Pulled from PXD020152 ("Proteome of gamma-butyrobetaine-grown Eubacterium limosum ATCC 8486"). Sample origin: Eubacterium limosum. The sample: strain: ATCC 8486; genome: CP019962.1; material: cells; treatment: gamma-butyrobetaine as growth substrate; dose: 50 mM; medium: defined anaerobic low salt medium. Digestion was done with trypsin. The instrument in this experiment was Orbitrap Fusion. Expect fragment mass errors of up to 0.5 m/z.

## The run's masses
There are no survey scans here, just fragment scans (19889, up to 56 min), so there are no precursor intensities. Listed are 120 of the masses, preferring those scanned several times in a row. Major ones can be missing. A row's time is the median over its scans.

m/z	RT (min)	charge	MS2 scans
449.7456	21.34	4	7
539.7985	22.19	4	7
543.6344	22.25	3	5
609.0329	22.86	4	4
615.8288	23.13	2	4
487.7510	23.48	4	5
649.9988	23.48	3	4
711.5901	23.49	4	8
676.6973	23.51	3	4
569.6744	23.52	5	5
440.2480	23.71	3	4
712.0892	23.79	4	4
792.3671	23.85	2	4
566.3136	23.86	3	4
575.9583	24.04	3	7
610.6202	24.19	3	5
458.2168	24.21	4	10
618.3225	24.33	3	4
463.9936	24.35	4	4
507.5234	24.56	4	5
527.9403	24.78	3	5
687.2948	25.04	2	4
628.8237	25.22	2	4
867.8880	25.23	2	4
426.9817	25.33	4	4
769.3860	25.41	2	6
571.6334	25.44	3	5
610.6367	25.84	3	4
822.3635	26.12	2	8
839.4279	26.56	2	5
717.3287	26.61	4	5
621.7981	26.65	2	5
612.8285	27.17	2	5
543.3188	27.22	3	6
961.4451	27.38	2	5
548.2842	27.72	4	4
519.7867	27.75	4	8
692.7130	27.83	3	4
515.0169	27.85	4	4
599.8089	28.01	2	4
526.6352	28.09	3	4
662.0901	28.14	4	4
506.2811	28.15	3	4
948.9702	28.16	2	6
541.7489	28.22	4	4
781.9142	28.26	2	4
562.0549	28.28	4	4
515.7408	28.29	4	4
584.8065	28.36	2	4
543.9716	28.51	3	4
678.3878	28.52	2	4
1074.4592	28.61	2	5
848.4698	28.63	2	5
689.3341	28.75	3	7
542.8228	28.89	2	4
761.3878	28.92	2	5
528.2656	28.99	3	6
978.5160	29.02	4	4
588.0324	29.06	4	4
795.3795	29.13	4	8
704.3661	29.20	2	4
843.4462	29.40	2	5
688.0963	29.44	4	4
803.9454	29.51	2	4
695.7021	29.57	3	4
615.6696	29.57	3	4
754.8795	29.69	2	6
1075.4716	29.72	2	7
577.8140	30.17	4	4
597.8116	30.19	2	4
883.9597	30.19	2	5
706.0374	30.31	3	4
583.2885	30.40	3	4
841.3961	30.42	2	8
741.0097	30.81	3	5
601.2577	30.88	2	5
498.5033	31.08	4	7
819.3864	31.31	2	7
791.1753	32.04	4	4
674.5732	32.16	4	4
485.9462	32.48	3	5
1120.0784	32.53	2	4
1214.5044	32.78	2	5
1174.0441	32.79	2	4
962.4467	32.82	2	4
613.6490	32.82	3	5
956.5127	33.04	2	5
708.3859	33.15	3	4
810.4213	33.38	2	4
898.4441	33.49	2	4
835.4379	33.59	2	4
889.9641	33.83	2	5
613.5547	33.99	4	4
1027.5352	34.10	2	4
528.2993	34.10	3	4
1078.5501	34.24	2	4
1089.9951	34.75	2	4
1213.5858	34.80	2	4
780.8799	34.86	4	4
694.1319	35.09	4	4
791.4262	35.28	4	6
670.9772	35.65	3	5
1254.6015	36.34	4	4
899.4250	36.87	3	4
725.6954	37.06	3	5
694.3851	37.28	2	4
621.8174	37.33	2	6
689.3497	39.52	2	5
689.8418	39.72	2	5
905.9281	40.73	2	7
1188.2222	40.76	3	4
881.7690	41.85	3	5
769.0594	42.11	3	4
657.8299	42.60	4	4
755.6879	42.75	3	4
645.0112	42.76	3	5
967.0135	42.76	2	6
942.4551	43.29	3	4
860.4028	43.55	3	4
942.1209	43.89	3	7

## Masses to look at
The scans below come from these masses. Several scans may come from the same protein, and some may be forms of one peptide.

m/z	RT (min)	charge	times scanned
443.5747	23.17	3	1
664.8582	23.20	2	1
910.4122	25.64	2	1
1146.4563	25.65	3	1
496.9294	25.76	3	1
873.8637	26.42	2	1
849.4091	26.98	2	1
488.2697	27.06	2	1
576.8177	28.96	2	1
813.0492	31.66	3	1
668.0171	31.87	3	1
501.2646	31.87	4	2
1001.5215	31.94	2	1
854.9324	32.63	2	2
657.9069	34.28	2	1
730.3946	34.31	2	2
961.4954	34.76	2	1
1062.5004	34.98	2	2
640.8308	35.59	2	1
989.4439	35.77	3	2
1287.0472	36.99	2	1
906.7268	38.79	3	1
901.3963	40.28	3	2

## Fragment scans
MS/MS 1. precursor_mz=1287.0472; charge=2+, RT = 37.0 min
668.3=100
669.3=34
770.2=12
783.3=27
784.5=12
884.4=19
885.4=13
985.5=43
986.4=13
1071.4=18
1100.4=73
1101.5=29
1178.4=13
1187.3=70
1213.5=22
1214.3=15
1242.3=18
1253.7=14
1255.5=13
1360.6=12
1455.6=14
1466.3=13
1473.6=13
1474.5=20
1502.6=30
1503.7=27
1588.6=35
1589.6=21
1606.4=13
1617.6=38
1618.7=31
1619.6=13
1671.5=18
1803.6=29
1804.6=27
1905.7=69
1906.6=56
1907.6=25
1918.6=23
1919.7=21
Fragment ions:
668.3	y5
783.3	y6 +D
884.4	y7 +T
985.5	y8 +T
1100.4	y9 +D
1213.5	y10 +I
1502.6	y12 +C(+57.02)E
1617.6	y13 +D
1803.6	y14 +W
1918.6	y15 +D
1187.3	y19 2+
770.2	b7
1071.4	b9 +WD
1360.6	b11 +C(+57.02)E
1473.6	b12 +I
1588.6	b13 +D
1905.7	b16 +TTD
1455.6	b12-H2O
1671.5	b14-H2O
669.3	y5 M+1
784.5	y6 M+1
885.4	y7 M+1
986.4	y8 M+1
1101.5	y9 M+1
1214.3	y10 M+1
1503.7	y12 M+1
1589.6	b13 M+1
1618.7	y13 M+1
1804.6	y14 M+1
1906.6	b16 M+1
1919.7	y15 M+1
Peptide matches:
  SIGYSFDWDC(+57.02)EIDTTDPNYFK (prob. 99%)

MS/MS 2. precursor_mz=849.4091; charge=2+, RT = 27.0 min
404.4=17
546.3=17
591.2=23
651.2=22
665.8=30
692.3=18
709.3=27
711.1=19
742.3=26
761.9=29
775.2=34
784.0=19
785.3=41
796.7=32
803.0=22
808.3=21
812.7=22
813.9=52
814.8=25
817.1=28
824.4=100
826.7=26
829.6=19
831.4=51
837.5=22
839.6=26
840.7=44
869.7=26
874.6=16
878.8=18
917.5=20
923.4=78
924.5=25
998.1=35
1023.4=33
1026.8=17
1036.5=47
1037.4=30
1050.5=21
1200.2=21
Fragment ions:
546.3	y5
709.3	y6 +Y
824.4	y7 +D
923.4	y8 +V
1036.5	y9 +I
742.3	y13 2+
591.2	b5
775.2	b7 +AI
692.3	y6-NH3
784.0	y14-H2O 2+
840.7	parent-H2O 2+
924.5	y8 M+1
1037.4	y9 M+1
Peptide matches:
  ITNM(+15.99)DAIVDYQEAAK (prob. 99%)

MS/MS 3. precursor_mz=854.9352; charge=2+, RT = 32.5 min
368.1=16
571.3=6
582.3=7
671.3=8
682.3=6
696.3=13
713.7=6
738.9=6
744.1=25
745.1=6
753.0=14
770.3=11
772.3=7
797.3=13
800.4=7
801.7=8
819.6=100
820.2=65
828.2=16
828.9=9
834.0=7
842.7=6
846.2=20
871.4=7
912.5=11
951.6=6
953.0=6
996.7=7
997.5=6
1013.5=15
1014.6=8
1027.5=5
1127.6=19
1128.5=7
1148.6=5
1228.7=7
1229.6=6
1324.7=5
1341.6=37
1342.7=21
Fragment ions:
368.1	y3 +YGE
582.3	y5 +TI
696.3	y6 +N
797.3	y7 +T
671.3	b6
912.5	b8 +KI
1013.5	b9 +T
1127.6	b10 +N
1228.7	b11 +T
1341.6	b12 +I
753.0	b13 2+ +Y
996.7	b9-NH3
1324.7	b12-NH3
846.2	parent-H2O 2+
1014.6	b9 M+1
1128.5	b10 M+1
1229.6	b11 M+1
1342.7	b12 M+1
Peptide matches:
  LEEIADKITNTIYGE (prob. 99%)

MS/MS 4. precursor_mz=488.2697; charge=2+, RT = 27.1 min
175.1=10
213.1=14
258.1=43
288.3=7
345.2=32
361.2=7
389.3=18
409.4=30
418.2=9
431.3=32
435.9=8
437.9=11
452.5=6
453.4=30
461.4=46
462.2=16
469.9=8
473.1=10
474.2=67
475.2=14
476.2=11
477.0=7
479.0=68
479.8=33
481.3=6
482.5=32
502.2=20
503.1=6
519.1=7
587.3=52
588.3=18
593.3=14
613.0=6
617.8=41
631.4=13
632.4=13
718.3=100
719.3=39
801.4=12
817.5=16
Fragment ions:
175.1	y1 +R
288.3	y2 +I
345.2	y3 +G
474.2	y4 +E
587.3	y5 +I
718.3	y6 +M
817.5	y7 +V
409.4	y7 2+
437.9	y8 2+ +G
258.1	b3 +TGV
389.3	b4 +M
502.2	b5 +I
631.4	b6 +E
801.4	b8 +GI
361.2	a4
479.0	parent-H2O 2+
475.2	y4 M+1
503.1	b5 M+1
588.3	y5 M+1
719.3	y6 M+1
Peptide matches:
  TGVMIEGIR (prob. 99%)

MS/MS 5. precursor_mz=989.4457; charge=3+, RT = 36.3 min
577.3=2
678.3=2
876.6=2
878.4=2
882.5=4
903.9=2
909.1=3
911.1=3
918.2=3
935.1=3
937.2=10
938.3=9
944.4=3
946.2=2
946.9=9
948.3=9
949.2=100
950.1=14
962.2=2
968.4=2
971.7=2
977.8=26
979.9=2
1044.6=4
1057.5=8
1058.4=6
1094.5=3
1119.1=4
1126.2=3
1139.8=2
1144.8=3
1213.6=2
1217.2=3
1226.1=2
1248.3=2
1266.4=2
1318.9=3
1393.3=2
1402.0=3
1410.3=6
Fragment ions:
678.3	y6
1044.6	y20 2+
1318.9	y25 2+
1266.4	b13
Peptide matches:
  GGDVSVEAYTDTASGEMVNSGFLN(+0.98)GMEVK selected as M+1 (prob. 40%)

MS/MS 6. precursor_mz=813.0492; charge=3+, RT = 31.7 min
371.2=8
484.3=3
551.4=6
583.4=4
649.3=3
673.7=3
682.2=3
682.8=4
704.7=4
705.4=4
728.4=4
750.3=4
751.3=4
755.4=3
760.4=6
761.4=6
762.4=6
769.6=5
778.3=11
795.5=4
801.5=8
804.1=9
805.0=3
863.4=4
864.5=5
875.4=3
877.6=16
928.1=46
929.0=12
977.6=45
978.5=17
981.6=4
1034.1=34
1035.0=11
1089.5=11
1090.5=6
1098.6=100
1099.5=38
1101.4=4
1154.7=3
Fragment ions:
875.4	y7
1101.4	y9 +PE
551.4	y9 2+
704.7	y12 2+ +GYS
755.4	y13 2+ +T
877.6	y15 2+ +DE
928.1	y16 2+ +T
977.6	y17 2+ +V
1034.1	y18 2+ +I
1098.6	y19 2+ +E
371.2	b3 +LQE
484.3	b4 +I
583.4	b5 +V
1089.5	y19-H2O 2+
Peptide matches:
  LQEIVTDETGYSPELESMMHK (prob. 99%)

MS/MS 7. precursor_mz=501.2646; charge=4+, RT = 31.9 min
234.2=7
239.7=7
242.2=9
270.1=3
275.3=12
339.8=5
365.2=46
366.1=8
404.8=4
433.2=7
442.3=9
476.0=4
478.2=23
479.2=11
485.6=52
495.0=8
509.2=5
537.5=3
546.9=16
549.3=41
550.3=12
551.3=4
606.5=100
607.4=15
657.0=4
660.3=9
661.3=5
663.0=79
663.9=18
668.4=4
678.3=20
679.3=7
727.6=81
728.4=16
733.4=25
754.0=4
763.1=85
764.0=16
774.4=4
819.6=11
Fragment ions:
234.2	y2 +SK
365.2	y3 +M
478.2	y4 +I
239.7	y4 2+
549.3	y5 +A
275.3	y5 2+
678.3	y6 +E
339.8	y6 2+
242.2	b2 +LK
606.5	b10 2+
663.0	b11 2+ +L
442.3	b11 3+
727.6	b12 2+ +E
485.6	b12 3+
763.1	b13 2+ +A
819.6	b14 2+ +I
546.9	b14 3+
660.3	y6-H2O
774.4	y7-NH3
754.0	b13-H2O 2+
366.1	y3 M+1
550.3	y5 M+1
679.3	y6 M+1
Peptide matches:
  LKEINEHFEALEAIMSK (prob. 99%)

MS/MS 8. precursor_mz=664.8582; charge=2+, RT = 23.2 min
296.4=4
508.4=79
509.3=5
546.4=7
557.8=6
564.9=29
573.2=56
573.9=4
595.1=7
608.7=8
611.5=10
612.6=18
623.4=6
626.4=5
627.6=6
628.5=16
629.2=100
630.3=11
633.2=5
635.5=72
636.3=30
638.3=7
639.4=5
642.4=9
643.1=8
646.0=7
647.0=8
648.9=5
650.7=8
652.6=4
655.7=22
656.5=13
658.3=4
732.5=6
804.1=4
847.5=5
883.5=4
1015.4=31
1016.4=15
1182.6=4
Fragment ions:
546.4	y5
732.5	y7 +AD
847.5	y8 +D
1015.4	y10 +PA
508.4	y10 2+
564.9	y11 2+ +L
1182.6	b12
296.4	b3-H2O
883.5	a9
655.7	parent-H2O 2+
1016.4	y10 M+1
Peptide matches:
  ISLPADADKEAAK (prob. 99%)

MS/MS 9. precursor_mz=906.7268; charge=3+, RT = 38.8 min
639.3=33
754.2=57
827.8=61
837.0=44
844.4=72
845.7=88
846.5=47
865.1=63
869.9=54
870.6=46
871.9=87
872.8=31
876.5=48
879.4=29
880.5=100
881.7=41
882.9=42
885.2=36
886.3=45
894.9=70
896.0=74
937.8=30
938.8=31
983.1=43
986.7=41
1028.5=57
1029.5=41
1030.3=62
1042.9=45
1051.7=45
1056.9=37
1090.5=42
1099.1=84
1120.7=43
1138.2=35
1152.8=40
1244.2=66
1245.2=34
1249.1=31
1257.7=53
Fragment ions:
639.3	y5
754.2	y6 +D
1030.3	y8 +EF
845.7	y14 2+
937.8	y16 2+ +AI
1051.7	y18 2+ +NL
844.4	b7
1028.5	b9 +AI
983.1	b17 2+
1120.7	b19 2+ +DC(+57.02)
1244.2	b21 2+ +SC(+57.02)
1029.5	b9 M+1
Peptide matches:
  M(+15.99)NEILNLAINEMANTEFDC(+57.02)SC(+57.02)GR (prob. 90%)

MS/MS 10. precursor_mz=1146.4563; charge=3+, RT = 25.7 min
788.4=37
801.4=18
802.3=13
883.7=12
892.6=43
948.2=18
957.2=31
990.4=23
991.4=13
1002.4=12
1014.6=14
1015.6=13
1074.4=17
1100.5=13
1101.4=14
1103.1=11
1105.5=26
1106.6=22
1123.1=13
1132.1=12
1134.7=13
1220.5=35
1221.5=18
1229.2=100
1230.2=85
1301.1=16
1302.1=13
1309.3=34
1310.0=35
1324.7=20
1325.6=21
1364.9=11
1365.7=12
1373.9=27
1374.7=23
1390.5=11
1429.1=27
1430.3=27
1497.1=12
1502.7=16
Fragment ions: none
Peptide matches: unassigned

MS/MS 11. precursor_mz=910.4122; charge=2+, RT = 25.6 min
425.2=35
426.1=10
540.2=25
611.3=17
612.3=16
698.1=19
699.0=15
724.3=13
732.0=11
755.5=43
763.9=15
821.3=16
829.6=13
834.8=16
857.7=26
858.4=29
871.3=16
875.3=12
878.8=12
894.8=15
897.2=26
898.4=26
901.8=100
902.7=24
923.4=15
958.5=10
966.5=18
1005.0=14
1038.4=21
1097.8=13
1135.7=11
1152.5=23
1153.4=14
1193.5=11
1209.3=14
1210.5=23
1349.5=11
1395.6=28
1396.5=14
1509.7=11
Fragment ions:
425.2	y3 +YDK
611.3	y5 +AD
724.3	y6 +L
923.4	y8 +QA
1038.4	y9 +D
1152.5	y10 +N
1509.7	y13 +DNK
755.5	y13 2+
426.1	b3 +YFD
1395.6	b12
540.2	y4 or b4
901.8	parent-H2O 2+
1153.4	y10 M+1
1396.5	b12 M+1
Peptide matches:
  YFDNKNDQALADYDK (prob. 99%)

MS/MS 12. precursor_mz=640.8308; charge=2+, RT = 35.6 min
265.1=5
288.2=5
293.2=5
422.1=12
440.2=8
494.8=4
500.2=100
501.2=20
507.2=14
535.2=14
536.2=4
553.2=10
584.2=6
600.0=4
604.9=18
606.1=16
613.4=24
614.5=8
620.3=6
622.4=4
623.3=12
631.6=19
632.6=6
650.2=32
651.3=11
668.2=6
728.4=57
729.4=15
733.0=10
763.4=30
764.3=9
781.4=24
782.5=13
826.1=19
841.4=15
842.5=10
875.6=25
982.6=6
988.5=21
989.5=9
Fragment ions:
288.2	y2 +LR
500.2	y4 +PD
613.4	y5 +L
728.4	y6 +D
841.4	y7 +I
988.5	y8 +F
494.8	y8 2+
293.2	b2 +EY
440.2	b3 +F
553.2	b4 +I
668.2	b5 +D
781.4	b6 +L
422.1	b3-H2O
535.2	b4-H2O
650.2	b5-H2O
763.4	b6-H2O
265.1	a2
631.6	parent-H2O 2+
501.2	y4 M+1
536.2	b4-H2O M+1
614.5	y5 M+1
651.3	b5-H2O M+1
729.4	y6 M+1
764.3	b6-H2O M+1
782.5	b6 M+1
842.5	y7 M+1
989.5	y8 M+1
Peptide matches:
  EYFIDLPDLR (prob. 99%)

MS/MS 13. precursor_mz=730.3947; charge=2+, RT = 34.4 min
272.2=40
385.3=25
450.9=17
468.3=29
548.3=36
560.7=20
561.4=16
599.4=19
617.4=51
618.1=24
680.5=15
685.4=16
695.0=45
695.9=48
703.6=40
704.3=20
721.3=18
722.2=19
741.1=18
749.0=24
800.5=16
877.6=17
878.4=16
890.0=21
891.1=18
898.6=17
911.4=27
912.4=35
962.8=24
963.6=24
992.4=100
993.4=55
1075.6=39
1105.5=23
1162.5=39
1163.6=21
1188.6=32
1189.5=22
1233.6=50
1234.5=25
Fragment ions:
272.2	y2 +PR
385.3	y3 +L
548.3	y4 +Y
877.6	y7 +DVD
992.4	y8 +D
1105.5	y9 +L
1162.5	y10 +G
1233.6	y11 +A
617.4	y11 2+
468.3	b5
912.4	b9
1075.6	b10 +Y
1188.6	b11 +L
721.3	parent-H2O 2+
993.4	y8 M+1
1163.6	y10 M+1
1189.5	b11 M+1
1234.5	y11 M+1
Peptide matches:
  LLAGLDDVDYLPR (prob. 99%)

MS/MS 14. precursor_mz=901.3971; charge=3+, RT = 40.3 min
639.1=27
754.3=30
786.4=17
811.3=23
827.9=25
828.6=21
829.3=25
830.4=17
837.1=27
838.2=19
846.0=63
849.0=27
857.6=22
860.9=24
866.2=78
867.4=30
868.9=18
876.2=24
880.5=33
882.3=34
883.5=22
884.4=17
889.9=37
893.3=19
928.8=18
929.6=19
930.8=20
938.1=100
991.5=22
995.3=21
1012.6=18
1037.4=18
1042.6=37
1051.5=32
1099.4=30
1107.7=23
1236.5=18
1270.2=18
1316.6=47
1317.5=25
Compared with scan 9, the neutral mass is about 15.99 Da lighter. Shared peaks include that scan's y5, y6, y14 2+, y16 2+ and y18 2+. Moved by the same mass, divided by the ion's charge: scan 9's b9 to 1012.6, b21 2+ to 1236.5.
Fragment ions:
639.1	y5
754.3	y6 +D
1316.6	y11
846.0	y14 2+ +NEM
938.1	y16 2+ +AI
1051.5	y18 2+ +NL
1012.6	b9
786.4	b14 2+
1236.5	b21 2+
811.3	b7-NH3
827.9	b15-H2O 2+
1317.5	y11 M+1
Peptide matches:
  MNEILNLAINEMANTEFDC(+57.02)SC(+57.02)GR (prob. 90%)

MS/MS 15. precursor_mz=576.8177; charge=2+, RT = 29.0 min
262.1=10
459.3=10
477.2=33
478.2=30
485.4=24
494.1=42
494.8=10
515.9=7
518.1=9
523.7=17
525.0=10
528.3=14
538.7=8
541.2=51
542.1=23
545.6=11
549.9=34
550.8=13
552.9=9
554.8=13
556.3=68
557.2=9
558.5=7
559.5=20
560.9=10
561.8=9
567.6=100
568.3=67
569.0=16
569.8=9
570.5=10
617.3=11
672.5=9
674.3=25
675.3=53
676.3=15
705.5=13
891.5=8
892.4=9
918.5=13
Fragment ions:
262.1	y2 +SR
617.3	y5 +EII
918.5	y8 +TSL
541.2	y9 2+ +Y
891.5	b8
567.6	parent-H2O 2+
Peptide matches:
  AYTSLEIISR (prob. 90%)

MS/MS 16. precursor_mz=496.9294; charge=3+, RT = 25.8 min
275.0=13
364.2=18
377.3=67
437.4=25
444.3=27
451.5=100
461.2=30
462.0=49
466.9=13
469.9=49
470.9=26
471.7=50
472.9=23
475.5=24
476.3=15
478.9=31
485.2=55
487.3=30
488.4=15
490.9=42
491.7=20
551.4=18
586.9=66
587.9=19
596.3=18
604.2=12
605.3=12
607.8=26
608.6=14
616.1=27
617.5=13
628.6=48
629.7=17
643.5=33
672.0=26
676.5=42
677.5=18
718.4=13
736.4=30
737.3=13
Fragment ions:
377.3	y7 2+
607.8	y11 2+
676.5	y12 2+ +H
451.5	y12 3+
275.0	b2 +HH
736.4	b6
437.4	b7 2+ +H
586.9	b10 2+ +DIA
643.5	b11 2+ +I
672.0	b12 2+ +G
718.4	b6-H2O
490.9	parent-H2O 3+
737.3	b6 M+1
Peptide matches:
  HHNFSIHDIAIGK (prob. 99%)

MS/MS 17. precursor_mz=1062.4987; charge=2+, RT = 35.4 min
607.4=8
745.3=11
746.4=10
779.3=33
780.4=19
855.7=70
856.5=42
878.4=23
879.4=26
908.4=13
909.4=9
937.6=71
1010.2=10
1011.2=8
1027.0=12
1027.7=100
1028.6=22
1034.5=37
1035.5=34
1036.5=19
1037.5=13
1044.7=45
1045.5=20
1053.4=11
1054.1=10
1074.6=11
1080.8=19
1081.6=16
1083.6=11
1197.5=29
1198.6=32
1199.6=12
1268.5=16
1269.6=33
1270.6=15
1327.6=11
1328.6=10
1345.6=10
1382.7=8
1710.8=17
Fragment ions:
607.4	y5
779.3	y7 +GD
878.4	y8 +V
1034.5	y10 +GV
1197.5	y11 +Y
1268.5	y12 +A
855.7	y16 2+
908.4	b8-H2O
780.4	y7 M+1
909.4	b8-H2O M+1
Peptide matches:
  YSYPAC(+57.02)LAYGVVGDTDIMK selected as M+1 (prob. 90%)

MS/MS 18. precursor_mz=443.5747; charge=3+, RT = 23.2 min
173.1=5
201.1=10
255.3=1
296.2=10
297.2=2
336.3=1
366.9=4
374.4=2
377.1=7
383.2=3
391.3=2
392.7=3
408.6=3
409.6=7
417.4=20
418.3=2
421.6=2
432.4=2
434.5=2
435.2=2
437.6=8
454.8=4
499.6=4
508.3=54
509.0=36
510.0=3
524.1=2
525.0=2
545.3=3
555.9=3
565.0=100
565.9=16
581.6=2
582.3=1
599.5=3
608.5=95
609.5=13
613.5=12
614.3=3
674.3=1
Fragment ions:
366.9	y7 2+
508.3	y10 2+ +PAD
565.0	y11 2+ +L
608.5	y12 2+ +S
201.1	b2 +IS
296.2	b3-H2O
173.1	a2
Peptide matches:
  ISLPADADKEAAK (prob. 99%)

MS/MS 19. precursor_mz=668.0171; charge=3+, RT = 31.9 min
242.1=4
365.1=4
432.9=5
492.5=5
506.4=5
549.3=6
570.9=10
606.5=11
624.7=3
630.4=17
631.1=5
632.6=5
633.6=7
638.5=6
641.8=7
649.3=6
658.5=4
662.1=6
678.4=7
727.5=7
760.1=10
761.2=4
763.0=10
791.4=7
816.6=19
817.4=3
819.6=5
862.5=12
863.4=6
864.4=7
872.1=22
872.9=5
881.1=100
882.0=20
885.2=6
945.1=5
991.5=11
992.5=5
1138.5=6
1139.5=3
Same neutral mass as scan 7, at another charge and at about the same time. Recurring here: scan 7's b2, b10 2+, b13 2+, b14 2+, y3, y5 and y6.
Fragment ions:
365.1	y3 +MSK
549.3	y5 +AI
678.4	y6 +E
791.4	y7 +L
862.5	y8 +A
991.5	y9 +E
1138.5	y10 +F
638.5	y11 2+ +H
760.1	y13 2+ +NE
816.6	y14 2+ +I
881.1	y15 2+ +E
945.1	y16 2+ +K
630.4	y16 3+
242.1	b2 +LK
864.4	b7
432.9	b7 2+
506.4	b8 2+ +F
570.9	b9 2+ +E
606.5	b10 2+ +A
763.0	b13 2+ +LEA
819.6	b14 2+ +I
872.1	y15-H2O 2+
863.4	y8 M+1
992.5	y9 M+1
1139.5	y10 M+1
Peptide matches:
  LKEINEHFEALEAIMSK (prob. 99%)

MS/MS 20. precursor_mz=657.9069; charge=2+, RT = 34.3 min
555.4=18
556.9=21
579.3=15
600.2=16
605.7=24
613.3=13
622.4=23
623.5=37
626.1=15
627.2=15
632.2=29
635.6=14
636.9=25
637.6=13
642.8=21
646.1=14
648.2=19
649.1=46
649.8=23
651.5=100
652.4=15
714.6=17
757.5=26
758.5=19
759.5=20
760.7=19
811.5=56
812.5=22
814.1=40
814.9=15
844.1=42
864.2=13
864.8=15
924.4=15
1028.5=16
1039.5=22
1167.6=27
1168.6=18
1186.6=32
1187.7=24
Fragment ions:
811.5	y7
924.4	y8 +L
1039.5	y9 +D
1186.6	y10 +F
714.6	y6 or b6
649.1	parent-H2O 2+
812.5	y7 M+1
1187.7	y10 M+1
Peptide matches:
  KFDLPIIEVIK (prob. 99%)

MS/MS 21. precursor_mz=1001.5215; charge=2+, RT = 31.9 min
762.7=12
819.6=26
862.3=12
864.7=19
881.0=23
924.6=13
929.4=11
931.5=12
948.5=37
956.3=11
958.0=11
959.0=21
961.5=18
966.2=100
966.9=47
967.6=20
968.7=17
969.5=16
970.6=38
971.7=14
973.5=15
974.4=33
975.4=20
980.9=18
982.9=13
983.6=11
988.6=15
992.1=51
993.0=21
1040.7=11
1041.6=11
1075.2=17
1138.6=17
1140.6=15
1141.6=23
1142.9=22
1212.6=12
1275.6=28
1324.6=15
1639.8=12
Same neutral mass as scan 19, at another charge and at about the same time. The peaks in common include that scan's b7, b14 2+, y8, y10 and y15 2+.
Fragment ions:
862.3	y8
1138.6	y10 +FE
1275.6	y11 +H
881.0	y15 2+
864.7	b7
1140.6	b9 +FE
1324.6	b11 +AL
819.6	b14 2+ +EAI
973.5	y9-H2O
992.1	parent-H2O 2+
Peptide matches:
  LKEINEHFEALEAIMSK (prob. 90%)

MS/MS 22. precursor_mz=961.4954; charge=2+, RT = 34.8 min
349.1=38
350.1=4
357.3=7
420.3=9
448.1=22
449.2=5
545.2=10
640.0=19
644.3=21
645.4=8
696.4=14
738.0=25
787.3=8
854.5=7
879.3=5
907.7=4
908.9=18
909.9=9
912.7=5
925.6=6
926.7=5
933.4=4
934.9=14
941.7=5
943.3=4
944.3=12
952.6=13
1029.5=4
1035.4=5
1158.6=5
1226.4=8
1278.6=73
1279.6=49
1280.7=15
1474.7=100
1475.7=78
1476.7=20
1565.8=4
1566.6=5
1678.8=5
Fragment ions:
357.3	y3 +LPK
696.4	y6 +PLE
1278.6	y11
640.0	y11 2+
1474.7	y13 +PV
738.0	y13 2+
787.3	y14 2+ +V
349.1	b3 +C(+57.02)GM
448.1	b4 +V
545.2	b5 +P
644.3	b6 +V
1226.4	b11
1565.8	b14 +PLE
1678.8	b15 +L
420.3	a4
952.6	parent-H2O 2+
350.1	b3 M+1
449.2	b4 M+1
645.4	b6 M+1
1279.6	y11 M+1
1475.7	y13 M+1
1566.6	b14 M+1
Peptide matches:
  C(+57.02)GMVPVPEDQLPLELPK (prob. 90%)

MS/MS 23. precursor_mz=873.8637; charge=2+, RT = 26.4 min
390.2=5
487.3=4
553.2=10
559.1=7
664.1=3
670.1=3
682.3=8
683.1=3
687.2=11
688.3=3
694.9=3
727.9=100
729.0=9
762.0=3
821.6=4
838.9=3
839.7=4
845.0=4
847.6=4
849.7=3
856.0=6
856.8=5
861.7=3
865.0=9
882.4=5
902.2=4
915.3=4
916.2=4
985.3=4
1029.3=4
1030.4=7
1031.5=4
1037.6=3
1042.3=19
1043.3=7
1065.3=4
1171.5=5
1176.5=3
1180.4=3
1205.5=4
Fragment ions:
553.2	y4
682.3	y5 +E
882.4	y7 +SL
1042.3	y8 +C(+57.02)
1171.5	y9 +E
727.9	y12 2+ +PDA
1065.3	b9
487.3	b4-H2O
687.2	b6-H2O
1176.5	b10-H2O
865.0	parent-H2O 2+
683.1	y5 M+1
688.3	b6-H2O M+1
1043.3	y8 M+1
Peptide matches:
  EYPDAEC(+57.02)SLEYDQK (prob. 99%)

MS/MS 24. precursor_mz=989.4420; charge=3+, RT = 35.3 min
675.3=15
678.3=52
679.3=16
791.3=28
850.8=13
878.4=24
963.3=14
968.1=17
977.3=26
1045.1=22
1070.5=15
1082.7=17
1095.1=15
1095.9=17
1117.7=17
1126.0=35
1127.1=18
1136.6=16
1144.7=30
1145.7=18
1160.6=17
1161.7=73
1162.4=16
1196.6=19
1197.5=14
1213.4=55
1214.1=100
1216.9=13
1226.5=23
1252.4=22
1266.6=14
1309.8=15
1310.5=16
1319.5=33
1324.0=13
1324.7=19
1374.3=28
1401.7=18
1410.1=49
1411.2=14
Fragment ions:
678.3	y6
791.3	y7 +L
1196.6	y11
850.8	y16 2+
1126.0	y21 2+
1161.7	y22 2+ +A
1319.5	y25 2+ +SVE
878.4	b9
1144.7	b23 2+
1410.1	b28 2+
1266.6	b13 or y24-H2O 2+
679.3	y6 M+1
1197.5	y11 M+1
Peptide matches:
  GGDVSVEAYTDTASGEMVNSGFLN(+0.98)GMEVK selected as M+1 (prob. 35%)

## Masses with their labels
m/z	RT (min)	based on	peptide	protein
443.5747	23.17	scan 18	ISLPADADKEAAK	leuS
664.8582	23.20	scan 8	ISLPADADKEAAK	leuS
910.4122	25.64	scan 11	YFDNKNDQALADYDK	leuS
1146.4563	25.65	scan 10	not assigned	-
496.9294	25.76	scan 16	HHNFSIHDIAIGK	3-dehydroquinate synthase (A0AAC9QSI9)
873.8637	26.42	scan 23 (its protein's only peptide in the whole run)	EYPDAEC(+57.02)SLEYDQK	nth (rests on one peptide)
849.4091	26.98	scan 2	ITNM(+15.99)DAIVDYQEAAK	leuS
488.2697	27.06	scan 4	TGVMIEGIR	leuS
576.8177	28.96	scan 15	AYTSLEIISR	leuS
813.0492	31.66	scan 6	LQEIVTDETGYSPELESMMHK	leuS
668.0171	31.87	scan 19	LKEINEHFEALEAIMSK	Uncharacterized protein (A0AAC9W3J8)
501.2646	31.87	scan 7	LKEINEHFEALEAIMSK	Uncharacterized protein (A0AAC9W3J8)
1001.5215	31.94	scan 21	LKEINEHFEALEAIMSK	Uncharacterized protein (A0AAC9W3J8)
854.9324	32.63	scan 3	LEEIADKITNTIYGE	3-dehydroquinate synthase (A0AAC9QSI9)
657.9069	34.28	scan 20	KFDLPIIEVIK	leuS
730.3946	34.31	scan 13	LLAGLDDVDYLPR	leuS
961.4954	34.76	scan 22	C(+57.02)GMVPVPEDQLPLELPK	leuS
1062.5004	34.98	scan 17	YSYPAC(+57.02)LAYGVVGDTDIMK selected as M+1	3-dehydroquinate synthase (A0AAC9QSI9)
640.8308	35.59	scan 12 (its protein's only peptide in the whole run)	EYFIDLPDLR	Histidinol-phosphatase (A0AAC9QV27) (rests on one peptide)
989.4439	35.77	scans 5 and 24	GGDVSVEAYTDTASGEMVNSGFLN(+0.98)GMEVK selected as M+1 (only a guess)	leuS, if the peptide is right
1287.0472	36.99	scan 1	SIGYSFDWDC(+57.02)EIDTTDPNYFK	leuS
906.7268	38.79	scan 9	M(+15.99)NEILNLAINEMANTEFDC(+57.02)SC(+57.02)GR	3-dehydroquinate synthase (A0AAC9QSI9)
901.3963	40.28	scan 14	MNEILNLAINEMANTEFDC(+57.02)SC(+57.02)GR	3-dehydroquinate synthase (A0AAC9QSI9)

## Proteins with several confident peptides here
- Scans 1, 2, 4, 6, 8, 11, 13, 15, 18, 20 and 22: 10 peptides of Leucine--tRNA ligase (leuS, A0ABT5UUW2). These scans cover residues 55-64, 114-134, 202-214, 274-288, 303-311, 354-364, 440-456, 508-522, 638-658 and 757-769 of its 803 residues. Scans 5 and 24 may belong here too.
- Scans 3, 9, 14, 16 and 17: 4 peptides of 3-dehydroquinate synthase (B2M23_04035, A0AAC9QSI9). These scans cover residues 1-36, 163-181 and 379-393 of its 393 residues.